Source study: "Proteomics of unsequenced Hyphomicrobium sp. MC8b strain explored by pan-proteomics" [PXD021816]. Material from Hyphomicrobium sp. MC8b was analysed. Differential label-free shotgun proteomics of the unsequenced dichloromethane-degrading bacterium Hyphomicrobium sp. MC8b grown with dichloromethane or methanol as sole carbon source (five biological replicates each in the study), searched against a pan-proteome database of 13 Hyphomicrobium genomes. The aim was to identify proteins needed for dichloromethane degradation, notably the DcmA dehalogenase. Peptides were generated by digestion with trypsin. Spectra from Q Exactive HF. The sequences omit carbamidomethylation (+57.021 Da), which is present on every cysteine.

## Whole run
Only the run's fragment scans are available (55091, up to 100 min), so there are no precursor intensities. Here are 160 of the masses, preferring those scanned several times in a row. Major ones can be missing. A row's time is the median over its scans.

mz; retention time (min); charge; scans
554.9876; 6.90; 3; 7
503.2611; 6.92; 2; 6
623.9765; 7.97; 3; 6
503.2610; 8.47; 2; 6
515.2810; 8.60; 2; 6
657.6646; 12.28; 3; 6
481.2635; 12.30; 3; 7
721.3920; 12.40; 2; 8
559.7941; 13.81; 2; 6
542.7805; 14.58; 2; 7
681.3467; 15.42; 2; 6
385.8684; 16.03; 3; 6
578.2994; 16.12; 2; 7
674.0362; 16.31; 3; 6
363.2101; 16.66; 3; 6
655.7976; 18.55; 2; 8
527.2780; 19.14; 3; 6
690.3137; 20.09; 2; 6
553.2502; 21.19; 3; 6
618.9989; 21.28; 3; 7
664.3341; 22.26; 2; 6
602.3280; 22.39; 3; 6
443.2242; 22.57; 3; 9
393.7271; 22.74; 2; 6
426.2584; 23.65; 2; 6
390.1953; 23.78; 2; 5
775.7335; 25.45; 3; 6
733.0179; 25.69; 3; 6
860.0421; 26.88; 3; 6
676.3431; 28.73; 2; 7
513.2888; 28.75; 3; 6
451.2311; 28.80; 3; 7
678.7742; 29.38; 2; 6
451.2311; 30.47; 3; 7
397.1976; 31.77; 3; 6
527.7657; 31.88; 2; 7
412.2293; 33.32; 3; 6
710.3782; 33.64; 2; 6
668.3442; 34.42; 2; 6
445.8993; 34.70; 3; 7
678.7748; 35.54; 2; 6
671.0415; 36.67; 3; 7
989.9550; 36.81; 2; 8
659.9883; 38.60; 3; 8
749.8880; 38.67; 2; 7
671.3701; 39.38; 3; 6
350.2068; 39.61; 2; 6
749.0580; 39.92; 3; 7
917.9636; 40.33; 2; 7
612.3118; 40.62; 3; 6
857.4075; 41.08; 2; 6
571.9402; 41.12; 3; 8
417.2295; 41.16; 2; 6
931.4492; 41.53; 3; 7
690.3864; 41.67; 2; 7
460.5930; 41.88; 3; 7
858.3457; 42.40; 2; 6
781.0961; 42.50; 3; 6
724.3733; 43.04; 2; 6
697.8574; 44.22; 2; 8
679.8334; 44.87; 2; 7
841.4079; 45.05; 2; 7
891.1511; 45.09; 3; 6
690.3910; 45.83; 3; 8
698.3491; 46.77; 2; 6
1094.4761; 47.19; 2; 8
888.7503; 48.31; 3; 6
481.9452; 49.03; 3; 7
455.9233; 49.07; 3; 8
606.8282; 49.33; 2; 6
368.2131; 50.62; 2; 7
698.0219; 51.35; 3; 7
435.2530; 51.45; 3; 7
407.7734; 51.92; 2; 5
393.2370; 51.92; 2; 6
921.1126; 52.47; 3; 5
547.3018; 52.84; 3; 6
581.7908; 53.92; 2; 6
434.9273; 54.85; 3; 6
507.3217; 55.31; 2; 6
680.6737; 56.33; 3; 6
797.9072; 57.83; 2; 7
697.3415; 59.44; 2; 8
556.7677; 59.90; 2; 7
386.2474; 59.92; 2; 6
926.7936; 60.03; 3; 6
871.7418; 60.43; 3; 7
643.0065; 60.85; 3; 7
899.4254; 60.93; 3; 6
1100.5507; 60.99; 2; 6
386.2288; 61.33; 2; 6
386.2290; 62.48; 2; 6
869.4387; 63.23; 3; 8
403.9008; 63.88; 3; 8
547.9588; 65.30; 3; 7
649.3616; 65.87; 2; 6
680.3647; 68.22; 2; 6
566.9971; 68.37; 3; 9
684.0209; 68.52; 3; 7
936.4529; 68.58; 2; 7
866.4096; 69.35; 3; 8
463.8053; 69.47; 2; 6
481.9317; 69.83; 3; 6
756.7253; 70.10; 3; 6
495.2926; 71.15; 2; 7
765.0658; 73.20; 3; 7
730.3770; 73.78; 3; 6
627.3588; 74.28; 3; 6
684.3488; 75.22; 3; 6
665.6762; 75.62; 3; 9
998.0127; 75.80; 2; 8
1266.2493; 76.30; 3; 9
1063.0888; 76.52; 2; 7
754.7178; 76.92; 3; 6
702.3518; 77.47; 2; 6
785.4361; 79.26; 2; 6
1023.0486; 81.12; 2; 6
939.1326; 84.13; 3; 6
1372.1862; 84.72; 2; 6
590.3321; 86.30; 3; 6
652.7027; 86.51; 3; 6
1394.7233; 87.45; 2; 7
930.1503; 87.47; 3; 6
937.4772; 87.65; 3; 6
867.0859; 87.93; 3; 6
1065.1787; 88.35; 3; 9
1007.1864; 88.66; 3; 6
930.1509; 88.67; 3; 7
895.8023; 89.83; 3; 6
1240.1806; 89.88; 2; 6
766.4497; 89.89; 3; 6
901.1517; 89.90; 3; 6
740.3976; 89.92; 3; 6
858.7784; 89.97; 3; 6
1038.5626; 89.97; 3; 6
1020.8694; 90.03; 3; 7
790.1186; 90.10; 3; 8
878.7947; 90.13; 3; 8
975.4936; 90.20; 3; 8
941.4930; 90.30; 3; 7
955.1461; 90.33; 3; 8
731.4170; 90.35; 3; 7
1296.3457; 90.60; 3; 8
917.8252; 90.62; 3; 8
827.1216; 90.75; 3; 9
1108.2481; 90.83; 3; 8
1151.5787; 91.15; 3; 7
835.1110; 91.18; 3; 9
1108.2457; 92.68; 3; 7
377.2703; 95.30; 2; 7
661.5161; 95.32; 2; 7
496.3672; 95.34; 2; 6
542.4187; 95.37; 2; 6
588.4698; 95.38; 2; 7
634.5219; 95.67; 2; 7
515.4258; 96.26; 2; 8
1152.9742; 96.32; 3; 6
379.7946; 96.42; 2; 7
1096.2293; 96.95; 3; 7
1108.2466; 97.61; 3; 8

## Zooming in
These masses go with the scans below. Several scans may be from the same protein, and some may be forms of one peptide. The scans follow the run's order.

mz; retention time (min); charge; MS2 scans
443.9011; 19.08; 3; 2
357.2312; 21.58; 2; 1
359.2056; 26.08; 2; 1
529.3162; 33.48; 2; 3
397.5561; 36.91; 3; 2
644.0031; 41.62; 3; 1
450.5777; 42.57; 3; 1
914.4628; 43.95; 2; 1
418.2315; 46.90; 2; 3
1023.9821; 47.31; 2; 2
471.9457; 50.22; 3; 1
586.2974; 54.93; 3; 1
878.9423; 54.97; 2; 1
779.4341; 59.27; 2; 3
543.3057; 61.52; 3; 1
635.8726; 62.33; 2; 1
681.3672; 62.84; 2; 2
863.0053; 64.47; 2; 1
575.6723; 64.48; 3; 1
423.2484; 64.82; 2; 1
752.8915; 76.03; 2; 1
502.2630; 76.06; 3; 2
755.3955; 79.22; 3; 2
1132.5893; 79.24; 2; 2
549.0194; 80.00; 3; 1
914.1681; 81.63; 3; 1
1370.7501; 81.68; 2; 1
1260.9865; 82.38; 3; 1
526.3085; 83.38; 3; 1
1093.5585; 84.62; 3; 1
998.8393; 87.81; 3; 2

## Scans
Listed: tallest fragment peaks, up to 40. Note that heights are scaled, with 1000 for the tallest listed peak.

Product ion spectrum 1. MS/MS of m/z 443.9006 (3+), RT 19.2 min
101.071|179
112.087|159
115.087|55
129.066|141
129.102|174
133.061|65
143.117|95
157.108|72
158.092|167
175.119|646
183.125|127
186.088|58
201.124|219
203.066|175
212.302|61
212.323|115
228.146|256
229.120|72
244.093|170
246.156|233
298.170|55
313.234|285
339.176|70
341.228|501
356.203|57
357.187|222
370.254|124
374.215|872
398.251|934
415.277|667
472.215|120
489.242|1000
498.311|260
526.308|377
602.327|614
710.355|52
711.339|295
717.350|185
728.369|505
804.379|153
Best candidate: R[Methyl]AVGQSDLDQAR
Match probability: 65%
Assignments: 175.119 (y(1)+) | 246.156 (y(2)+) | 374.215 (y(3)+) | 489.242 (y(4)+) | 602.327 (y(5)+) | 717.350 (y(6)+) | 804.379 (y(7)+) | 341.228 (b(3)+) | 398.251 (b(4)+) | 526.308 (b(5)+) | 728.369 (b(7)+) | 157.108 (y(1)-H2O+) | 158.092 (y(1)-NH3+) | 228.146 (y(2)-H2O+) | 356.203 (y(3)-H2O+) | 357.187 (y(3)-NH3+) | 472.215 (y(4)-NH3+) | 298.170 (b(6)-H2O++) | 710.355 (b(7)-H2O+) | 711.339 (b(7)-NH3+) | 313.234 (a(3)+) | 370.254 (a(4)+) | 498.311 (a(5)+) | 186.088 (GQ internal) | 201.124 (DL-CO internal) | 203.066 (SD internal) | 229.120 (DL internal) | 244.093 (DQ internal) | 101.071 (Q immonium) | 112.087 (R-NH3 immonium)

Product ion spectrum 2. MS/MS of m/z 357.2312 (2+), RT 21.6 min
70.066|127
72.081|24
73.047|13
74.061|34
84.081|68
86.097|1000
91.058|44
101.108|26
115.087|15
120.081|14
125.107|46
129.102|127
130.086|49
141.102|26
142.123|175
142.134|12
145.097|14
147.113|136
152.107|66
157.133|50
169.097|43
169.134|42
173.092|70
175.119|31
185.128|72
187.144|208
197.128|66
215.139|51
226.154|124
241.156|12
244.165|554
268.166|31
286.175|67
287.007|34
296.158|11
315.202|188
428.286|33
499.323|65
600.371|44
Best candidate: LTAIAPK
Match probability: 99%
Assignments: 147.113 (y(1)+) | 244.165 (y(2)+) | 315.202 (y(3)+) | 428.286 (y(4)+) | 499.323 (y(5)+) | 600.371 (y(6)+) | 215.139 (b(2)+) | 286.175 (b(3)+) | 129.102 (y(1)-H2O+) | 130.086 (y(1)-NH3+) | 226.154 (y(2)-H2O+) | 197.128 (b(2)-H2O+) | 268.166 (b(3)-H2O+) | 187.144 (a(2)+) | 141.102 (AP-CO internal) | 145.097 (TA-CO internal) | 157.133 (AI-CO internal) | 169.097 (AP internal) | 173.092 (TA internal) | 185.128 (AI internal) | 70.066 (P immonium) | 74.061 (T immonium) | 84.081 (K-NH3 immonium) | 86.097 (L/I immonium) | 101.108 (K immonium)

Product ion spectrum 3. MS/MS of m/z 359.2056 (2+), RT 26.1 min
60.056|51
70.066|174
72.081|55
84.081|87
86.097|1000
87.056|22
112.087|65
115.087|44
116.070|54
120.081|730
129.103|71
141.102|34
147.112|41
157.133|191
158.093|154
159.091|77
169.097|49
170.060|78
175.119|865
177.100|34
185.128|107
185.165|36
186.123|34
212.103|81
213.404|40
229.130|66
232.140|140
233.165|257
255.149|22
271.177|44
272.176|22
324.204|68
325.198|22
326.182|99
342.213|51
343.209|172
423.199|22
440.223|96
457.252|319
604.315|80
Best candidate: no confident match

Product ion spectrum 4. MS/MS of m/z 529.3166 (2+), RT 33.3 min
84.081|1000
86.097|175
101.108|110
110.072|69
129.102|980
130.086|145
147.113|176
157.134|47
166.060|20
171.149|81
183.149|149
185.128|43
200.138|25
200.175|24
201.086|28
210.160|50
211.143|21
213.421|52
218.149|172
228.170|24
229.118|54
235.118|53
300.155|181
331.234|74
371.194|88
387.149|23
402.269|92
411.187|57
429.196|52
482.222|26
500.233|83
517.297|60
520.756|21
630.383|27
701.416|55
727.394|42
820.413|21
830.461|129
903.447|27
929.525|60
Best candidate: KVEALDALAK
Match probability: 99%
Assignments: 147.113 (y(1)+) | 218.149 (y(2)+) | 331.234 (y(3)+) | 402.269 (y(4)+) | 517.297 (y(5)+) | 630.383 (y(6)+) | 701.416 (y(7)+) | 830.461 (y(8)+) | 929.525 (y(9)+) | 228.170 (b(2)+) | 727.394 (b(7)+) | 129.102 (y(1)-H2O+) | 130.086 (y(1)-NH3+) | 200.138 (y(2)-H2O+) | 210.160 (b(2)-H2O+) | 211.143 (b(2)-NH3+) | 101.108 (a(1)+) | 200.175 (a(2)+) | 300.155 (VEA internal) | 371.194 (ALDA internal) | 429.196 (EALD internal) | 84.081 (K-NH3 immonium) | 86.097 (L/I immonium)

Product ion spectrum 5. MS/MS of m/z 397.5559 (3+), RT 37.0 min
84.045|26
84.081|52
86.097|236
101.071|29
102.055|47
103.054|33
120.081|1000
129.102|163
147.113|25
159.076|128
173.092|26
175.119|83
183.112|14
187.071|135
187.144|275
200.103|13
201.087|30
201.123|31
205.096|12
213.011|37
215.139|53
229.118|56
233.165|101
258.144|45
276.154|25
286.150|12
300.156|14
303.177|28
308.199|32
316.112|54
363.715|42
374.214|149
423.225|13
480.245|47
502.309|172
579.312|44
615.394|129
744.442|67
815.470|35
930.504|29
Best candidate: FLDAELKAQR
Match probability: 99%
Assignments: 175.119 (y(1)+) | 303.177 (y(2)+) | 374.214 (y(3)+) | 502.309 (y(4)+) | 615.394 (y(5)+) | 308.199 (y(5)++) | 744.442 (y(6)+) | 815.470 (y(7)+) | 930.504 (y(8)+) | 286.150 (y(2)-NH3+) | 363.715 (y(6)-H2O++) | 233.165 (a(2)+) | 159.076 (DA-CO internal) | 173.092 (AE-CO internal) | 187.071 (DA internal) | 200.103 (AQ internal) | 201.087 (AE internal) | 201.123 (LD-CO internal) | 229.118 (LD internal) | 300.156 (LDA internal) | 316.112 (DAE internal) | 84.045 (E-H2O immonium) | 84.081 (K-NH3 immonium) | 86.097 (L/I immonium) | 101.071 (Q immonium) | 102.055 (E immonium) | 120.081 (F immonium)

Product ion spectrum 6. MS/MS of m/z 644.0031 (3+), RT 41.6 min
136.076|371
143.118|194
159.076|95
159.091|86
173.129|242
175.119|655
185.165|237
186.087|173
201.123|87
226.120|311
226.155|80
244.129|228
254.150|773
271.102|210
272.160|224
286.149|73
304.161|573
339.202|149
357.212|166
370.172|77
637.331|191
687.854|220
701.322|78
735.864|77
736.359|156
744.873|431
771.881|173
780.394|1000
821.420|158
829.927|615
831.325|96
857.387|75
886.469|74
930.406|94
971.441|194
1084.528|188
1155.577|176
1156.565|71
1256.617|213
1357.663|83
Best candidate: ASIVANTTALNGVREEER
Match probability: 90%
Assignments: 175.119 (y(1)+) | 304.161 (y(2)+) | 637.331 (y(11)++) | 687.854 (y(12)++) | 744.873 (y(13)++) | 780.394 (y(14)++) | 829.927 (y(15)++) | 886.469 (y(16)++) | 159.076 (b(2)+) | 272.160 (b(3)+) | 286.149 (y(2)-H2O+) | 701.322 (y(5)-NH3+) | 1084.528 (y(9)-NH3+) | 1155.577 (y(10)-NH3+) | 1256.617 (y(11)-NH3+) | 1357.663 (y(12)-NH3+) | 735.864 (y(13)-H2O++) | 736.359 (y(13)-NH3++) | 771.881 (y(14)-NH3++) | 821.420 (y(15)-NH3++) | 254.150 (b(3)-H2O+) | 173.129 (SI-CO internal) | 186.087 (AN internal) | 201.123 (SI internal)

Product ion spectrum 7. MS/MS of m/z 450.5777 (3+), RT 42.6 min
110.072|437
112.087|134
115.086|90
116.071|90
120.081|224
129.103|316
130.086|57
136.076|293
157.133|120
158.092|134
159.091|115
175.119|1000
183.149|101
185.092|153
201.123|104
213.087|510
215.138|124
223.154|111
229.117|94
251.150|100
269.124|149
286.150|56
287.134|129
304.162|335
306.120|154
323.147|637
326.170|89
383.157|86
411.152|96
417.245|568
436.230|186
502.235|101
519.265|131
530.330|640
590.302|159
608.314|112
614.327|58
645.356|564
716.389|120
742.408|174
Best candidate: ANHITAPDLLER
Match probability: 99%
Assignments: 175.119 (y(1)+) | 304.162 (y(2)+) | 417.245 (y(3)+) | 530.330 (y(4)+) | 645.356 (y(5)+) | 742.408 (y(6)+) | 323.147 (b(3)+) | 436.230 (b(4)+) | 608.314 (b(6)+) | 286.150 (y(2)-H2O+) | 287.134 (y(2)-NH3+) | 306.120 (b(3)-NH3+) | 519.265 (b(5)-H2O+) | 590.302 (b(6)-H2O+) | 158.092 (a(2)+) | 185.092 (PD-CO internal) | 201.123 (DL-CO internal) | 213.087 (PD internal) | 215.138 (IT internal) | 223.154 (HI-CO internal) | 229.117 (DL internal) | 251.150 (HI internal) | 326.170 (PDL internal) | 110.072 (H immonium) | 112.087 (R-NH3 immonium)

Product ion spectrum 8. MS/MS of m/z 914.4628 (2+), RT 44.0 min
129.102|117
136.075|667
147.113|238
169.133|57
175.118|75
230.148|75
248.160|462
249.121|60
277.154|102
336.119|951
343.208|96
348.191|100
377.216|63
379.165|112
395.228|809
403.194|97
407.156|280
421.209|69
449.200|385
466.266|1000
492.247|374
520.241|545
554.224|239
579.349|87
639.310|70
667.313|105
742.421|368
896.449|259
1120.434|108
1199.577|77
Best candidate: unidentified

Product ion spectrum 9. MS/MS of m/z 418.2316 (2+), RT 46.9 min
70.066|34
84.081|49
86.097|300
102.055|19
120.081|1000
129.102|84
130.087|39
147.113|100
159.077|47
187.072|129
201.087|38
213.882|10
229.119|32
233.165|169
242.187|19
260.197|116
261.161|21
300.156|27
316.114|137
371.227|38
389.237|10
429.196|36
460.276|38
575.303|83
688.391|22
Relative to scan 5, this peptide measures about 355.20 Da lighter. Shifted by that mass: that scan's y(4)+ to 147.113 (y(1)+ here), y(5)+ to 260.197 (y(2)+ here), y(6)+ to 389.237 (y(3)+ here), y(7)+ to 460.276 (y(4)+ here), y(8)+ to 575.303 (y(5)+ here).
Best candidate: FLDAELK
Match probability: 99%
Assignments: 147.113 (y(1)+) | 260.197 (y(2)+) | 389.237 (y(3)+) | 460.276 (y(4)+) | 575.303 (y(5)+) | 688.391 (y(6)+) | 261.161 (b(2)+) | 129.102 (y(1)-H2O+) | 130.087 (y(1)-NH3+) | 242.187 (y(2)-H2O+) | 371.227 (y(3)-H2O+) | 233.165 (a(2)+) | 159.077 (DA-CO internal) | 187.072 (DA internal) | 201.087 (AE internal) | 229.119 (LD internal) | 300.156 (LDA internal) | 316.114 (DAE internal) | 429.196 (LDAE internal) | 84.081 (K-NH3 immonium) | 86.097 (L/I immonium) | 102.055 (E immonium) | 120.081 (F immonium)

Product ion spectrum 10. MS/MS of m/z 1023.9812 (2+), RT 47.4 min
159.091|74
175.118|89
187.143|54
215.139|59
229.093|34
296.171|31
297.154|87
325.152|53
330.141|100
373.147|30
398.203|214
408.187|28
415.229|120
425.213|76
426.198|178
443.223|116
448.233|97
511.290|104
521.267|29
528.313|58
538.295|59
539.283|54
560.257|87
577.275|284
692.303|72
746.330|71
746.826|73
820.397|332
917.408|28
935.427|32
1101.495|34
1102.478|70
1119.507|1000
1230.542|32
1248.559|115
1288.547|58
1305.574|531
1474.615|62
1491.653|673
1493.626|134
Best candidate: none found

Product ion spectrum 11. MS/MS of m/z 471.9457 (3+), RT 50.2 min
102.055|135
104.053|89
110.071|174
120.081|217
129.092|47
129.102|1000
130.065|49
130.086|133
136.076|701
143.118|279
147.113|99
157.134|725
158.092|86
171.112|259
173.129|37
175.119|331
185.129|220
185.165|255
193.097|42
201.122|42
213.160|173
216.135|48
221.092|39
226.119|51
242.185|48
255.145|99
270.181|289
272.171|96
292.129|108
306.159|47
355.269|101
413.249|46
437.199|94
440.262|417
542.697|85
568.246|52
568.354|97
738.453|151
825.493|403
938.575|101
Best candidate: not identified

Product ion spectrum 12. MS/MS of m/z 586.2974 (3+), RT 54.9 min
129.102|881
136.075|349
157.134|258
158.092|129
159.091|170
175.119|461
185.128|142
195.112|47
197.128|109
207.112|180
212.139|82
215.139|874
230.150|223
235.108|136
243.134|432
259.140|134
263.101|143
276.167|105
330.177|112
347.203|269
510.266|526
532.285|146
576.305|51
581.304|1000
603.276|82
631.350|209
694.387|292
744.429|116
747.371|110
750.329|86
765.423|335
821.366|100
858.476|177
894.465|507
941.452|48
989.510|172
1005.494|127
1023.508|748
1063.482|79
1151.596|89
Best candidate: LEFDTKEEAIAYATR
Match probability: 99%
Assignments: 175.119 (y(1)+) | 276.167 (y(2)+) | 347.203 (y(3)+) | 510.266 (y(4)+) | 581.304 (y(5)+) | 694.387 (y(6)+) | 765.423 (y(7)+) | 894.465 (y(8)+) | 1023.508 (y(9)+) | 1151.596 (y(10)+) | 576.305 (y(10)++) | 243.134 (b(2)+) | 1063.482 (b(9)+) | 158.092 (y(1)-NH3+) | 259.140 (y(2)-NH3+) | 330.177 (y(3)-NH3+) | 1005.494 (y(9)-H2O+) | 215.139 (a(2)+) | 157.134 (AI-CO internal) | 185.128 (AI internal) | 207.112 (AY-CO internal) | 212.139 (TK-H2O internal) | 230.150 (TK internal) | 235.108 (AY internal) | 263.101 (FD internal) | 136.075 (Y immonium)

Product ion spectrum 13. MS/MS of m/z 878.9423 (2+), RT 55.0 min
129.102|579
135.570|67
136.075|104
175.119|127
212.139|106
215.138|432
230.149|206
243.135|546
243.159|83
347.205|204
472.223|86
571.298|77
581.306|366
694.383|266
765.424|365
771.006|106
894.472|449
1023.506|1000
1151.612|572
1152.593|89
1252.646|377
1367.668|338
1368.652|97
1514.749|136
Same neutral mass as scan 12, in a different charge state and at about the same time. Shared peaks include that scan's y(1)+, y(3)+, y(5)+, y(6)+, y(7)+, y(8)+, y(9)+ and y(10)+.
Best candidate: LEFDTKEEAIAYATR
Match probability: 99%
Assignments: 175.119 (y(1)+) | 347.205 (y(3)+) | 581.306 (y(5)+) | 694.383 (y(6)+) | 765.424 (y(7)+) | 894.472 (y(8)+) | 1023.506 (y(9)+) | 1151.612 (y(10)+) | 1252.646 (y(11)+) | 1367.668 (y(12)+) | 1514.749 (y(13)+) | 243.135 (b(2)+) | 215.138 (a(2)+) | 212.139 (TK-H2O internal) | 230.149 (TK internal) | 136.075 (Y immonium)

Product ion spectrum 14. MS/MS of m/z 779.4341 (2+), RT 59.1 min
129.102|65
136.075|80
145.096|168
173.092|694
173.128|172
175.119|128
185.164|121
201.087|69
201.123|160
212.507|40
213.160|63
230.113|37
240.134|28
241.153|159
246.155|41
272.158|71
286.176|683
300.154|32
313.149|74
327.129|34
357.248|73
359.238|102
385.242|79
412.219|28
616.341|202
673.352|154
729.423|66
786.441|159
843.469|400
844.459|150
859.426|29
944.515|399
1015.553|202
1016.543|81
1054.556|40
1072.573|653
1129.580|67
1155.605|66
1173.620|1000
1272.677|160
Best candidate: TALVTGATGGLGAEIAR
Match probability: 50%
Not ruled out: TALVTGATGGIGAEIAR [50%]
These differ only by I and L, which have the same mass.
Assignments (top candidate): 175.119 (y(1)+) | 246.155 (y(2)+) | 359.238 (y(3)+) | 616.341 (y(6)+) | 729.423 (y(7)+) | 786.441 (y(8)+) | 843.469 (y(9)+) | 944.515 (y(10)+) | 1015.553 (y(11)+) | 1072.573 (y(12)+) | 1173.620 (y(13)+) | 1272.677 (y(14)+) | 173.092 (b(2)+) | 286.176 (b(3)+) | 385.242 (b(4)+) | 1054.556 (y(12)-H2O+) | 1155.605 (y(13)-H2O+) | 145.096 (a(2)+) | 357.248 (a(4)+) | 173.128 (VT-CO internal) | 185.164 (LV-CO internal) | 201.087 (AE internal) | 201.123 (VT internal) | 213.160 (LV internal) | 230.113 (TGA internal)

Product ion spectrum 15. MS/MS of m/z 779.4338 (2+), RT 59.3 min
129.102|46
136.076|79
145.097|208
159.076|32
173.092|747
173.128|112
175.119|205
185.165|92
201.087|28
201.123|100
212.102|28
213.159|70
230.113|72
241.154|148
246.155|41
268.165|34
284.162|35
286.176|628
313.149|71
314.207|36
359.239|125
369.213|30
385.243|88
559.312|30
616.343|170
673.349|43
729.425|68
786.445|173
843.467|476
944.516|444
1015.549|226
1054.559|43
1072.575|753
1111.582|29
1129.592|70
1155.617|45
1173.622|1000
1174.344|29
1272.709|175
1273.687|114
Best candidate: TALVTGATGGLGAEIAR
Match probability: 50%
Not ruled out: TALVTGATGGIGAEIAR [50%]
These differ only by I and L, which have the same mass.
Assignments (top candidate): 175.119 (y(1)+) | 246.155 (y(2)+) | 359.239 (y(3)+) | 616.343 (y(6)+) | 729.425 (y(7)+) | 786.445 (y(8)+) | 843.467 (y(9)+) | 944.516 (y(10)+) | 1015.549 (y(11)+) | 1072.575 (y(12)+) | 1173.622 (y(13)+) | 173.092 (b(2)+) | 286.176 (b(3)+) | 385.243 (b(4)+) | 1054.559 (y(12)-H2O+) | 1155.617 (y(13)-H2O+) | 268.165 (b(3)-H2O+) | 145.097 (a(2)+) | 159.076 (TG internal) | 173.128 (VT-CO internal) | 185.165 (LV-CO internal) | 201.087 (AE internal) | 201.123 (VT internal) | 212.102 (TGA-H2O internal) | 213.159 (LV internal) | 230.113 (TGA internal) | 314.207 (LVT internal)

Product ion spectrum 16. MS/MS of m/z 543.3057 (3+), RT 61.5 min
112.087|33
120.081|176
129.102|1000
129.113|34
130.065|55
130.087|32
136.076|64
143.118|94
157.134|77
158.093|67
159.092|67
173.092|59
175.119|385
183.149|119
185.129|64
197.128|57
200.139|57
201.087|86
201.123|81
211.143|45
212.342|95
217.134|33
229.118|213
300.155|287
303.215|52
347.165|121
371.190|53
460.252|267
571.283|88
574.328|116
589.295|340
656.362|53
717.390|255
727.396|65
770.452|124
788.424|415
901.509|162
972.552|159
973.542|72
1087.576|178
Relative to scan 4, the neutral mass is about 570.28 Da heavier. The peaks in common include scan 4's b(7)+. Moved by the same mass: that scan's y(1)+ to 717.390 (y(6)+ here), y(2)+ to 788.424 (y(7)+ here), y(3)+ to 901.509 (y(8)+ here), y(4)+ to 972.552 (y(9)+ here), y(5)+ to 1087.576 (y(10)+ here).
Best candidate: KVEALDALAKELGDR
Match probability: 99%
Assignments: 175.119 (y(1)+) | 347.165 (y(3)+) | 460.252 (y(4)+) | 589.295 (y(5)+) | 717.390 (y(6)+) | 788.424 (y(7)+) | 901.509 (y(8)+) | 972.552 (y(9)+) | 1087.576 (y(10)+) | 656.362 (b(6)+) | 727.396 (b(7)+) | 158.093 (y(1)-NH3+) | 571.283 (y(5)-H2O+) | 211.143 (b(2)-NH3+) | 157.134 (AL-CO internal) | 173.092 (EA-CO internal) | 185.129 (AL internal) | 200.139 (AK internal) | 201.087 (EA internal) | 201.123 (VE-CO internal) | 229.118 (VE internal) | 300.155 (VEA internal) | 371.190 (ALDA internal) | 112.087 (R-NH3 immonium) | 129.113 (R immonium)

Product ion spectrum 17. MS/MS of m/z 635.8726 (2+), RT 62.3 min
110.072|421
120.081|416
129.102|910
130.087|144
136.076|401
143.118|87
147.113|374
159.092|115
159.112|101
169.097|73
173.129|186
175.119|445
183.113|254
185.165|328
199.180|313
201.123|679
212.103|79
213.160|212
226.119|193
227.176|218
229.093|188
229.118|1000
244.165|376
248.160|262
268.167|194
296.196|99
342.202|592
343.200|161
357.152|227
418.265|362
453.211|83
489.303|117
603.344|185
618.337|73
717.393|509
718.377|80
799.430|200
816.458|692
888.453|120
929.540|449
Best candidate: LDILVNNAGLTK
Match probability: 99%
Assignments: 147.113 (y(1)+) | 248.160 (y(2)+) | 418.265 (y(4)+) | 489.303 (y(5)+) | 603.344 (y(6)+) | 717.393 (y(7)+) | 816.458 (y(8)+) | 929.540 (y(9)+) | 229.118 (b(2)+) | 342.202 (b(3)+) | 129.102 (y(1)-H2O+) | 130.087 (y(1)-NH3+) | 799.430 (y(8)-NH3+) | 201.123 (a(2)+) | 185.165 (LV-CO internal) | 199.180 (IL-CO internal) | 213.160 (LV internal) | 227.176 (IL internal) | 229.093 (NN internal) | 343.200 (AGLT internal) | 357.152 (NNAG internal)

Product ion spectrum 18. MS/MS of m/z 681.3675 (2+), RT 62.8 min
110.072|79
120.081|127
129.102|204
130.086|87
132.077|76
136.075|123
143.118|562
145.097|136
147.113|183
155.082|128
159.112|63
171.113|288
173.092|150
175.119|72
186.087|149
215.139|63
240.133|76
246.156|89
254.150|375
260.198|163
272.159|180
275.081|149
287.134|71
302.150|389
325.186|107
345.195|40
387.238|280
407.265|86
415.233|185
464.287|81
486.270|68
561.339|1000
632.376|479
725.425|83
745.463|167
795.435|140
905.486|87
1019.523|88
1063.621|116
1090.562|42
Best candidate: GITANCIAPGFIK
Match probability: 99%
Assignments: 147.113 (y(1)+) | 260.198 (y(2)+) | 407.265 (y(3)+) | 464.287 (y(4)+) | 561.339 (y(5)+) | 632.376 (y(6)+) | 745.463 (y(7)+) | 905.486 (y(8)+) | 1019.523 (y(9)+) | 1090.562 (y(10)+) | 171.113 (b(2)+) | 272.159 (b(3)+) | 129.102 (y(1)-H2O+) | 130.086 (y(1)-NH3+) | 254.150 (b(3)-H2O+) | 325.186 (b(4)-H2O+) | 143.118 (a(2)+) | 145.097 (TA-CO internal) | 155.082 (PG internal) | 173.092 (TA internal) | 186.087 (AN internal) | 215.139 (IT internal) | 275.081 (NC internal) | 287.134 (TAN internal) | 302.150 (PGF internal) | 415.233 (PGFI internal) | 120.081 (F immonium)

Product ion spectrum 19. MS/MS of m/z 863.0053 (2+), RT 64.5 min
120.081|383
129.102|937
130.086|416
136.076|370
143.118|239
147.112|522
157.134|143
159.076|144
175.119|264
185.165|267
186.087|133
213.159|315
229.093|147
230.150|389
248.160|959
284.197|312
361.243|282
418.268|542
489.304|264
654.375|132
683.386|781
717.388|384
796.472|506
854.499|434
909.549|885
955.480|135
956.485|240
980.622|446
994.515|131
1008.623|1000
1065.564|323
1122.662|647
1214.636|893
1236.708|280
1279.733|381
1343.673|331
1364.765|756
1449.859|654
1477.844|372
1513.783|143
Compared with scan 17, the neutral mass is about 454.27 Da heavier. The peaks in common include scan 17's y(1)+, y(2)+, y(4)+, y(5)+ and y(7)+. Moved by the same mass: scan 17's b(2)+ to 683.386 (b(7)+ here), b(3)+ to 796.472 (b(8)+ here).
Best candidate: ALGGRLDILVNNAGLTK
Match probability: 99%
Assignments: 147.112 (y(1)+) | 248.160 (y(2)+) | 361.243 (y(3)+) | 418.268 (y(4)+) | 489.304 (y(5)+) | 717.388 (y(7)+) | 683.386 (b(7)+) | 796.472 (b(8)+) | 909.549 (b(9)+) | 1008.623 (b(10)+) | 1122.662 (b(11)+) | 1236.708 (b(12)+) | 654.375 (b(13)++) | 1364.765 (b(14)+) | 1477.844 (b(15)+) | 129.102 (y(1)-H2O+) | 130.086 (y(1)-NH3+) | 230.150 (y(2)-H2O+) | 157.134 (a(2)+) | 980.622 (a(10)+) | 1449.859 (a(15)+) | 854.499 (p-NH3++) | 185.165 (LV-CO internal) | 186.087 (NA internal) | 213.159 (LV internal) | 229.093 (NN internal)

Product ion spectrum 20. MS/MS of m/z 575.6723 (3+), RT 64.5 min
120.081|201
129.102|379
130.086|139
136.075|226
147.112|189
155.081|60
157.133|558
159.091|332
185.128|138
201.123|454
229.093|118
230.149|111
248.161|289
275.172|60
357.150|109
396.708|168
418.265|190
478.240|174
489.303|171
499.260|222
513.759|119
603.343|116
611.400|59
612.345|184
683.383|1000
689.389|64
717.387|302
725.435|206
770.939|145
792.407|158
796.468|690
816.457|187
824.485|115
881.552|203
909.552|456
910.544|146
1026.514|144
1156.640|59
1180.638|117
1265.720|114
The same neutral mass as scan 19, at another charge and at about the same time. Recurring here: that scan's b(7)+, b(8)+, b(9)+, y(1)+, y(2)+, y(4)+, y(5)+ and y(7)+.
Best candidate: ALGGRLDILVNNAGLTK
Match probability: 99%
Assignments: 147.112 (y(1)+) | 248.161 (y(2)+) | 418.265 (y(4)+) | 489.303 (y(5)+) | 603.343 (y(6)+) | 717.387 (y(7)+) | 816.457 (y(8)+) | 770.939 (y(15)++) | 185.128 (b(2)+) | 683.383 (b(7)+) | 796.468 (b(8)+) | 909.552 (b(9)+) | 129.102 (y(1)-H2O+) | 130.086 (y(1)-NH3+) | 230.149 (y(2)-H2O+) | 201.123 (y(4)-NH3++) | 157.133 (a(2)+) | 881.552 (a(9)+) | 229.093 (NN internal) | 357.150 (NNAG internal)

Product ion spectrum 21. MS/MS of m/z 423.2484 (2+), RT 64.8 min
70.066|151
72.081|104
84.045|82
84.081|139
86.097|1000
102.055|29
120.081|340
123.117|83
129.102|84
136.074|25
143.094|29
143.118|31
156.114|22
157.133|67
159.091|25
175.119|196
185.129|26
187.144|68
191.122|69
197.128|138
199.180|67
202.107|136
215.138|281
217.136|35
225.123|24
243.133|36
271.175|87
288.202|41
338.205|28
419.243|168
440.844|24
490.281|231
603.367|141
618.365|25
Best candidate: ELLAMLR
Match probability: 99%
Assignments: 175.119 (y(1)+) | 288.202 (y(2)+) | 419.243 (y(3)+) | 490.281 (y(4)+) | 603.367 (y(5)+) | 243.133 (b(2)+) | 271.175 (y(2)-NH3+) | 225.123 (b(2)-H2O+) | 338.205 (b(3)-H2O+) | 102.055 (a(1)+) | 215.138 (a(2)+) | 157.133 (LA-CO internal) | 185.129 (LA internal) | 84.045 (E-H2O immonium) | 86.097 (L/I immonium)

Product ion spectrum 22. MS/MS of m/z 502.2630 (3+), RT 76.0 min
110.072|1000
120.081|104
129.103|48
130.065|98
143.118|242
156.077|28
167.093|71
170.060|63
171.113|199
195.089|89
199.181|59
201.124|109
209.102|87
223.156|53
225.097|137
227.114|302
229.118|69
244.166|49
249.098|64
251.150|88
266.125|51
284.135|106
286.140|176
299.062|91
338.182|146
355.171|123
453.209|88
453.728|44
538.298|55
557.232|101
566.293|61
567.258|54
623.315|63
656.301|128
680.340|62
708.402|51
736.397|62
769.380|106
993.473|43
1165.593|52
Best candidate: IGIDLSHLVSDAGHA
Match probability: 99%
Assignments: 227.114 (y(2)+) | 284.135 (y(3)+) | 355.171 (y(4)+) | 557.232 (y(6)+) | 656.301 (y(7)+) | 769.380 (y(8)+) | 453.728 (y(9)++) | 993.473 (y(10)+) | 171.113 (b(2)+) | 736.397 (b(7)+) | 209.102 (y(2)-H2O+) | 266.125 (y(3)-H2O+) | 143.118 (a(2)+) | 708.402 (a(7)+) | 167.093 (GH-CO internal) | 195.089 (GH internal) | 201.124 (LS internal) | 223.156 (HL-CO internal) | 225.097 (SH internal) | 229.118 (ID internal) | 251.150 (HL internal) | 286.140 (GID internal) | 338.182 (LSH internal) | 453.209 (DLSH internal) | 110.072 (H immonium)

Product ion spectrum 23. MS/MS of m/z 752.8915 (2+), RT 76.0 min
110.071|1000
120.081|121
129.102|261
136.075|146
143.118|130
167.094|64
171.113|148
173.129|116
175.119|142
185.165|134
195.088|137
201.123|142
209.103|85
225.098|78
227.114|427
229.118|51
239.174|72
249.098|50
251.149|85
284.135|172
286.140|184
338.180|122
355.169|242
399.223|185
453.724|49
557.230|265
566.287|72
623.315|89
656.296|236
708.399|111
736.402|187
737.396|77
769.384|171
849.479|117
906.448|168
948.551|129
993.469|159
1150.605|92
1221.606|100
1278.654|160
The same neutral mass as scan 22, at another charge and at about the same time. Recurring here: that scan's y(2)+, y(3)+, y(4)+, y(6)+, y(7)+, y(8)+, y(9)++ and y(10)+.
Best candidate: IGIDLSHLVSDAGHA
Match probability: 99%
Assignments: 227.114 (y(2)+) | 284.135 (y(3)+) | 355.169 (y(4)+) | 557.230 (y(6)+) | 656.296 (y(7)+) | 769.384 (y(8)+) | 906.448 (y(9)+) | 453.724 (y(9)++) | 993.469 (y(10)+) | 171.113 (b(2)+) | 399.223 (b(4)+) | 736.402 (b(7)+) | 849.479 (b(8)+) | 948.551 (b(9)+) | 1150.605 (b(11)+) | 1278.654 (b(13)+) | 209.103 (y(2)-H2O+) | 143.118 (a(2)+) | 708.399 (a(7)+) | 167.094 (GH-CO internal) | 173.129 (LS-CO internal) | 195.088 (GH internal) | 201.123 (LS internal) | 225.098 (SH internal) | 229.118 (ID internal) | 251.149 (HL internal) | 286.140 (GID internal) | 338.180 (LSH internal) | 110.071 (H immonium)

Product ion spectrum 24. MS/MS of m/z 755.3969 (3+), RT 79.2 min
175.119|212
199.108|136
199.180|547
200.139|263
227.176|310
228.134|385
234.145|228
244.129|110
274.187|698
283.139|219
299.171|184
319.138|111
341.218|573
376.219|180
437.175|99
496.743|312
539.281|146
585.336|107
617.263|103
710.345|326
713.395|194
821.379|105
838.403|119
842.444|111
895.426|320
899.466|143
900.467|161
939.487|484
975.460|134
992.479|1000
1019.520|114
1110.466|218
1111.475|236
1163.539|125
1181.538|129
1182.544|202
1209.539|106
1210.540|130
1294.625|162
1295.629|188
Best candidate: IINIASVSGVFGNPGQGNYAASK
Match probability: 90%
Assignments: 234.145 (y(2)+) | 376.219 (y(4)+) | 539.281 (y(5)+) | 710.345 (y(7)+) | 838.403 (y(8)+) | 895.426 (y(9)+) | 992.479 (y(10)+) | 496.743 (y(10)++) | 1163.539 (y(12)+) | 227.176 (b(2)+) | 341.218 (b(3)+) | 821.379 (y(8)-NH3+) | 975.460 (y(10)-NH3+) | 199.180 (a(2)+) | 200.139 (IN-CO internal) | 228.134 (IN internal) | 244.129 (VSG internal) | 283.139 (PGQ internal) | 299.171 (NIA internal) | 319.138 (FGN internal) | 617.263 (PGQGNY internal)

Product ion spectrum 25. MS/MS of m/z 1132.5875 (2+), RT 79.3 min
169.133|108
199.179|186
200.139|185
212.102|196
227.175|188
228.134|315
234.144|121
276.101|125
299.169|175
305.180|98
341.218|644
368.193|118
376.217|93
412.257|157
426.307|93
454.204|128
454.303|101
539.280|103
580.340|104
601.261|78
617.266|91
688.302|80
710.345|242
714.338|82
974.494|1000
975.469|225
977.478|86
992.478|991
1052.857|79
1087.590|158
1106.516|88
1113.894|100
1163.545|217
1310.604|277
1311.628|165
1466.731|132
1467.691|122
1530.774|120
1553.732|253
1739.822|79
The same neutral mass as scan 24, in a different charge state and at about the same time. The peaks in common include scan 24's b(2)+, b(3)+, y(2)+, y(4)+, y(5)+, y(7)+, y(10)+ and y(12)+.
Best candidate: IINIASVSGVFGNPGQGNYAASK
Match probability: 99%
Assignments: 234.144 (y(2)+) | 305.180 (y(3)+) | 376.217 (y(4)+) | 539.280 (y(5)+) | 710.345 (y(7)+) | 992.478 (y(10)+) | 1106.516 (y(11)+) | 1163.545 (y(12)+) | 1310.604 (y(13)+) | 1553.732 (y(16)+) | 1739.822 (y(18)+) | 227.175 (b(2)+) | 341.218 (b(3)+) | 454.303 (b(4)+) | 199.179 (a(2)+) | 426.307 (a(4)+) | 200.139 (IN-CO internal) | 212.102 (NP internal) | 228.134 (IN internal) | 299.169 (NIA internal) | 412.257 (INIA internal) | 454.204 (PGQGN internal) | 617.266 (PGQGNY internal)

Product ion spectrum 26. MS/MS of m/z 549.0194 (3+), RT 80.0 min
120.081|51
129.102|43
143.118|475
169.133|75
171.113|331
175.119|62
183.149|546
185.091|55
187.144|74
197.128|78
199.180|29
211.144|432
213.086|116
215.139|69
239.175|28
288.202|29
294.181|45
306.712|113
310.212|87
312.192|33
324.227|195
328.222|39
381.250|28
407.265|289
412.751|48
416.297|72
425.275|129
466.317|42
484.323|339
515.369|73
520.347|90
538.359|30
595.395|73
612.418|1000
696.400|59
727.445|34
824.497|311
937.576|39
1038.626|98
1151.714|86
Best candidate: AVLPIITIPDPVLRK
Match probability: 99%
Assignments: 416.297 (y(3)+) | 515.369 (y(4)+) | 612.418 (y(5)+) | 306.712 (y(5)++) | 727.445 (y(6)+) | 824.497 (y(7)+) | 412.751 (y(7)++) | 937.576 (y(8)+) | 1038.626 (y(9)+) | 1151.714 (y(10)+) | 171.113 (b(2)+) | 381.250 (b(4)+) | 129.102 (y(1)-H2O+) | 595.395 (y(5)-NH3+) | 143.118 (a(2)+) | 169.133 (PV-CO internal) | 183.149 (LP-CO internal) | 185.091 (PD-CO internal) | 187.144 (IT-CO internal) | 197.128 (PV internal) | 211.144 (LP internal) | 213.086 (PD internal) | 215.139 (IT internal) | 294.181 (TIP-H2O internal) | 310.212 (VLP internal) | 312.192 (TIP internal) | 324.227 (LPI internal) | 328.222 (IIT internal) | 425.275 (PIIT internal) | 466.317 (PVLR internal) | 538.359 (PIITI internal)

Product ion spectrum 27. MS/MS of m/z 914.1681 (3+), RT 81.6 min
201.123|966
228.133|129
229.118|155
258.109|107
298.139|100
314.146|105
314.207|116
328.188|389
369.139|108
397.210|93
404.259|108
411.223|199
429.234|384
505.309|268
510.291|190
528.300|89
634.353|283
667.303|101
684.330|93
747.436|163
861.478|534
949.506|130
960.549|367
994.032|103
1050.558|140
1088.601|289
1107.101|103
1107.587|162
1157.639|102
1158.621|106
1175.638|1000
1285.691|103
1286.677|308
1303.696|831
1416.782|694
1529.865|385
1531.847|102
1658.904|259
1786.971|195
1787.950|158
Best candidate: TVLDVLNAQQELLQSQVNLETTKR
Match probability: 99%
Assignments: 404.259 (y(3)+) | 505.309 (y(4)+) | 634.353 (y(5)+) | 747.436 (y(6)+) | 861.478 (y(7)+) | 960.549 (y(8)+) | 1088.601 (y(9)+) | 1175.638 (y(10)+) | 1303.696 (y(11)+) | 1416.782 (y(12)+) | 1529.865 (y(13)+) | 1658.904 (y(14)+) | 1786.971 (y(15)+) | 1050.558 (y(18)++) | 1107.101 (y(19)++) | 201.123 (b(2)+) | 314.207 (b(3)+) | 429.234 (b(4)+) | 528.300 (b(5)+) | 1158.621 (y(10)-NH3+) | 1285.691 (y(11)-H2O+) | 1286.677 (y(11)-NH3+) | 949.506 (y(16)-NH3++) | 411.223 (b(4)-H2O+) | 510.291 (b(5)-H2O+) | 228.133 (LN internal) | 229.118 (LD internal) | 258.109 (QE internal) | 314.146 (NAQ internal) | 328.188 (VLD internal)

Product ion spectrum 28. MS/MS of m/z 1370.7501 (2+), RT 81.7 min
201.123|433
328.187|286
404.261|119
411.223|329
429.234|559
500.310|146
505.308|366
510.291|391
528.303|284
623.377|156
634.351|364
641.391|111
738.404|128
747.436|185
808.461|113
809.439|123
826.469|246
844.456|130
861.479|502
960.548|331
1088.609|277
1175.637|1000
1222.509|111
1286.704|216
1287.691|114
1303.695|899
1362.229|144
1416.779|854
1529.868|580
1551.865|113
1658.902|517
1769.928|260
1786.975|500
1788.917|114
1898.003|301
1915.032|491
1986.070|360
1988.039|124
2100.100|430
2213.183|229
Same neutral mass as scan 27, in a different charge state and at about the same time. Recurring here: scan 27's y(8)+, y(9)+, y(10)+, y(11)+, y(12)+, y(13)+, y(14)+ and y(15)+.
Best candidate: TVLDVLNAQQELLQSQVNLETTKR
Match probability: 99%
Assignments: 404.261 (y(3)+) | 505.308 (y(4)+) | 634.351 (y(5)+) | 747.436 (y(6)+) | 861.479 (y(7)+) | 960.548 (y(8)+) | 1088.609 (y(9)+) | 1175.637 (y(10)+) | 1303.695 (y(11)+) | 1416.779 (y(12)+) | 1529.868 (y(13)+) | 1658.902 (y(14)+) | 1786.975 (y(15)+) | 1915.032 (y(16)+) | 1986.070 (y(17)+) | 2100.100 (y(18)+) | 2213.183 (y(19)+) | 201.123 (b(2)+) | 429.234 (b(4)+) | 528.303 (b(5)+) | 641.391 (b(6)+) | 826.469 (b(8)+) | 844.456 (y(7)-NH3+) | 1769.928 (y(15)-NH3+) | 1898.003 (y(16)-NH3+) | 411.223 (b(4)-H2O+) | 510.291 (b(5)-H2O+) | 623.377 (b(6)-H2O+) | 738.404 (b(7)-NH3+) | 808.461 (b(8)-H2O+) | 809.439 (b(8)-NH3+) | 500.310 (a(5)+) | 1362.229 (p-NH3++) | 328.187 (VLD internal)

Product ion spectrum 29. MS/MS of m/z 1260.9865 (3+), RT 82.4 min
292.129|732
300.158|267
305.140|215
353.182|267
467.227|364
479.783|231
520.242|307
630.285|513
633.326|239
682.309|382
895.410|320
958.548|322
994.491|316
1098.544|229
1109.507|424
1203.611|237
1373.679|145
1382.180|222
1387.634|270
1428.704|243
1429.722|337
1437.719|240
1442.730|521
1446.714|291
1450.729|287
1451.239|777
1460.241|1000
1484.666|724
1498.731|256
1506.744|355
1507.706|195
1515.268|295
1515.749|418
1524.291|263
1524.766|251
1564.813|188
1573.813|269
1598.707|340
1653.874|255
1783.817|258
Best candidate: GYALDLVQPLFTGFQVTNAVNAAEAN[Deamidated]DRAGRETLR at M+2
Match probability: 20%
Not ruled out: GYALDLVQPLFTGFQVTNAVN[Deamidated]AAEANDRAGRETLR at M+2 [15%]; GYALDLVQPLFTGFQVTN[Deamidated]AVNAAEANDRAGRETLR at M+2 [15%]; GYALDLVQPLFTGFQ[Deamidated]VTNAVNAAEANDRAGRETLR at M+2 [5%]
Assignments (top candidate): 958.548 (y(8)+) | 479.783 (y(8)++) | 1460.241 (y(27)++) | 1524.291 (y(28)++) | 1573.813 (y(29)++) | 292.129 (b(3)+) | 520.242 (b(5)+) | 633.326 (b(6)+) | 1524.766 (b(29)++) | 1451.239 (y(27)-H2O++) | 1515.268 (y(28)-H2O++) | 1564.813 (y(29)-H2O++) | 1515.749 (b(29)-H2O++) | 300.158 (ALD internal)

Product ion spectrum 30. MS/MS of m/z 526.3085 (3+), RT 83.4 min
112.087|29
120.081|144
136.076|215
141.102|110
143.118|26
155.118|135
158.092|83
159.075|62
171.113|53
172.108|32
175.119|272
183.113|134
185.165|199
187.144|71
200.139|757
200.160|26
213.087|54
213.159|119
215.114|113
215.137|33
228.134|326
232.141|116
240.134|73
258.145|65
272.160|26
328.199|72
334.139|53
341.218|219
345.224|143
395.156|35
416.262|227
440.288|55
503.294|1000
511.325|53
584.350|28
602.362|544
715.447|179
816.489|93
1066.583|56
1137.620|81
Best candidate: NILVASYTLVSAIGR
Match probability: 99%
Assignments: 175.119 (y(1)+) | 232.141 (y(2)+) | 345.224 (y(3)+) | 416.262 (y(4)+) | 503.294 (y(5)+) | 602.362 (y(6)+) | 715.447 (y(7)+) | 816.489 (y(8)+) | 1066.583 (y(10)+) | 1137.620 (y(11)+) | 228.134 (b(2)+) | 341.218 (b(3)+) | 440.288 (b(4)+) | 511.325 (b(5)+) | 158.092 (y(1)-NH3+) | 215.114 (y(2)-NH3+) | 328.199 (y(3)-NH3+) | 584.350 (y(6)-H2O+) | 200.139 (a(2)+) | 143.118 (VA-CO internal) | 159.075 (AS internal) | 171.113 (VA internal) | 185.165 (LV-CO internal) | 213.159 (LV internal) | 240.134 (VAS-H2O internal) | 258.145 (VAS internal) | 272.160 (SAI internal) | 112.087 (R-NH3 immonium) | 136.076 (Y immonium)

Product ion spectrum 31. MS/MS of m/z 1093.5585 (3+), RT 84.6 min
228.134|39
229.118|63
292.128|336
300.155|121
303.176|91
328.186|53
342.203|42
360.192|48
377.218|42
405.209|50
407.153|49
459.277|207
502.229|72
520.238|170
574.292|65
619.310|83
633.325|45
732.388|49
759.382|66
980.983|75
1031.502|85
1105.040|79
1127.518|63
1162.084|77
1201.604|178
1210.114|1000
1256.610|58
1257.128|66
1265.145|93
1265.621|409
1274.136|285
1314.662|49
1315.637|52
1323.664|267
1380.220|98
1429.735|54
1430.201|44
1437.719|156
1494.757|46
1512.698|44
Best candidate: GYALDLVQPLFTGFQVTNAVNAAEANDRAGR
Match probability: 90%
Assignments: 303.176 (y(3)+) | 459.277 (y(4)+) | 759.382 (y(7)+) | 1314.662 (y(13)+) | 980.983 (y(19)++) | 1031.502 (y(20)++) | 1105.040 (y(21)++) | 1210.114 (y(23)++) | 1274.136 (y(24)++) | 1323.664 (y(25)++) | 1380.220 (y(26)++) | 1437.719 (y(27)++) | 292.128 (b(3)+) | 405.209 (b(4)+) | 520.238 (b(5)+) | 633.325 (b(6)+) | 732.388 (b(7)+) | 1127.518 (y(11)-NH3+) | 1512.698 (y(15)-NH3+) | 1201.604 (y(23)-NH3++) | 1265.145 (y(24)-H2O++) | 1265.621 (y(24)-NH3++) | 502.229 (b(5)-H2O+) | 377.218 (a(4)+) | 228.134 (VQ internal) | 229.118 (LD internal) | 300.155 (ALD internal) | 328.186 (DLV internal) | 342.203 (LDL internal)

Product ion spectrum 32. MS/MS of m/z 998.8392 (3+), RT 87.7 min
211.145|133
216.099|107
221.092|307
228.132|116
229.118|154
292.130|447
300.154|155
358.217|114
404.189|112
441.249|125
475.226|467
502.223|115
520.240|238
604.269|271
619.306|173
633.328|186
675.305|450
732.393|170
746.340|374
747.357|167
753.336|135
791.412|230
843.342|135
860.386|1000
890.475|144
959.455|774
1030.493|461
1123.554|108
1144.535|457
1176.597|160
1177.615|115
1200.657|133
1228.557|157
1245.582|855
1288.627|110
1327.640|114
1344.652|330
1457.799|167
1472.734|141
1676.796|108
Against scan 31, the neutral mass is about 284.16 Da lighter. The peaks in common include scan 31's b(3)+, b(5)+, b(6)+ and b(7)+. Shifted by that mass: that scan's y(7)+ to 475.226 (y(4)+ here), y(13)+ to 1030.493 (y(10)+ here).
Best candidate: GYALDLVQPLFTGFQVTNAVNAAEANDR
Match probability: 99%
Assignments: 404.189 (y(3)+) | 475.226 (y(4)+) | 604.269 (y(5)+) | 675.305 (y(6)+) | 746.340 (y(7)+) | 860.386 (y(8)+) | 959.455 (y(9)+) | 1030.493 (y(10)+) | 1144.535 (y(11)+) | 1245.582 (y(12)+) | 1344.652 (y(13)+) | 1676.796 (y(16)+) | 221.092 (b(2)+) | 292.130 (b(3)+) | 520.240 (b(5)+) | 633.328 (b(6)+) | 732.393 (b(7)+) | 1228.557 (y(12)-NH3+) | 1123.554 (y(21)-NH3++) | 211.145 (PL internal) | 216.099 (TN internal) | 228.132 (VQ internal) | 229.118 (LD internal) | 300.154 (ALD internal)

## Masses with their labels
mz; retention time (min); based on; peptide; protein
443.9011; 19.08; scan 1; R[Methyl]AVGQSDLDQAR (uncertain); a variant or close relative of Outer membrane protein (A0A1I7NEL3), if the peptide is right
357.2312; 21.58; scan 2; LTAIAPK; -
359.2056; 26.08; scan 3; unknown; -
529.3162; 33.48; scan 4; KVEALDALAK; 3-oxoacyl-[acyl-carrier-protein] reductase (A0A1I7NWK5)
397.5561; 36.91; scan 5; FLDAELKAQR; Outer membrane protein (A0A1I7NEL3)
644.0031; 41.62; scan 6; ASIVANTTALNGVREEER; Outer membrane protein (A0A1I7NEL3)
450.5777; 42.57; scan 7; ANHITAPDLLER; UPF0301 protein HYPDE_38028 (N0BAH8)
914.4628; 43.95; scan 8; unknown; -
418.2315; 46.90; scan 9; FLDAELK; Outer membrane protein (A0A1I7NEL3)
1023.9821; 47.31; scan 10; unknown; -
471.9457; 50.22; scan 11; unknown; -
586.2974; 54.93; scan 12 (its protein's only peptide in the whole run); LEFDTKEEAIAYATR; ETC complex I subunit conserved region (N0BCB3) (rests on one peptide)
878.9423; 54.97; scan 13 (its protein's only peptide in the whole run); LEFDTKEEAIAYATR; ETC complex I subunit conserved region (N0BCB3) (rests on one peptide)
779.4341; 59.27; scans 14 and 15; TALVTGATGGLGAEIAR (I or L uncertain); 3-oxoacyl-[acyl-carrier-protein] reductase (A0A1I7NWK5)
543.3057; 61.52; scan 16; KVEALDALAKELGDR; 3-oxoacyl-[acyl-carrier-protein] reductase (A0A1I7NWK5)
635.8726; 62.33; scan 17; LDILVNNAGLTK; 3-oxoacyl-[acyl-carrier-protein] reductase (A0A1I7NWK5)
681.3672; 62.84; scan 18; GITANCIAPGFIK; 3-oxoacyl-[acyl-carrier-protein] reductase (A0A1I7NWK5)
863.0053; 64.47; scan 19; ALGGRLDILVNNAGLTK; 3-oxoacyl-[acyl-carrier-protein] reductase (A0A1I7NWK5)
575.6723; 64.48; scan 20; ALGGRLDILVNNAGLTK; 3-oxoacyl-[acyl-carrier-protein] reductase (A0A1I7NWK5)
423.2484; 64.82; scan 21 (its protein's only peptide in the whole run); ELLAMLR; Agmatinase (A0A1I7NV26) (rests on one peptide)
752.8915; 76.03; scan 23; IGIDLSHLVSDAGHA; UPF0301 protein HYPDE_38028 (N0BAH8)
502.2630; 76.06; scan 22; IGIDLSHLVSDAGHA; UPF0301 protein HYPDE_38028 (N0BAH8)
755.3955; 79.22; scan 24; IINIASVSGVFGNPGQGNYAASK; 3-oxoacyl-[acyl-carrier-protein] reductase (A0A1I7NWK5)
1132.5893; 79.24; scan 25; IINIASVSGVFGNPGQGNYAASK; 3-oxoacyl-[acyl-carrier-protein] reductase (A0A1I7NWK5)
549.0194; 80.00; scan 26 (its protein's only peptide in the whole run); AVLPIITIPDPVLRK; def (rests on one peptide)
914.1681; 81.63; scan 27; TVLDVLNAQQELLQSQVNLETTKR; Outer membrane protein (A0A1I7NEL3)
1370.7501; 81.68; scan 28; TVLDVLNAQQELLQSQVNLETTKR; Outer membrane protein (A0A1I7NEL3)
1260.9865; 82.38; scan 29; GYALDLVQPLFTGFQVTNAVNAAEAN[Deamidated]DRAGRETLR at M+2 (only a guess); Outer membrane protein (A0A1I7NEL3), if the peptide is right
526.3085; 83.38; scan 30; NILVASYTLVSAIGR; a variant or close relative of Outer membrane protein (A0A1I7NEL3)
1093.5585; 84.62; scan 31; GYALDLVQPLFTGFQVTNAVNAAEANDRAGR; Outer membrane protein (A0A1I7NEL3)
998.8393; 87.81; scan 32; GYALDLVQPLFTGFQVTNAVNAAEANDR; Outer membrane protein (A0A1I7NEL3)

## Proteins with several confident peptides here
- Scans 4, 14, 15, 16, 17, 18, 19, 20, 24 and 25: 7 peptides of 3-oxoacyl-[acyl-carrier-protein] reductase (SAMN04488557_3991, A0A1I7NWK5, Hyphomicrobium facile). These scans cover residues 8-24, 39-53, 77-93, 137-159 and 177-189 of its 248 residues.
- Scans 5, 6, 9, 27, 28, 30, 31 and 32: 7 peptides of Outer membrane protein (SAMN04488557_1836, A0A1I7NEL3, Hyphomicrobium facile) or of its close relatives. Scans 1 and 29 may belong here too.
- Scans 7, 22 and 23: 2 peptides of UPF0301 protein HYPDE_38028 (HYPDE_38028, N0BAH8, Hyphomicrobium denitrificans). These scans cover residues 57-68 and 191-205 of its 205 residues.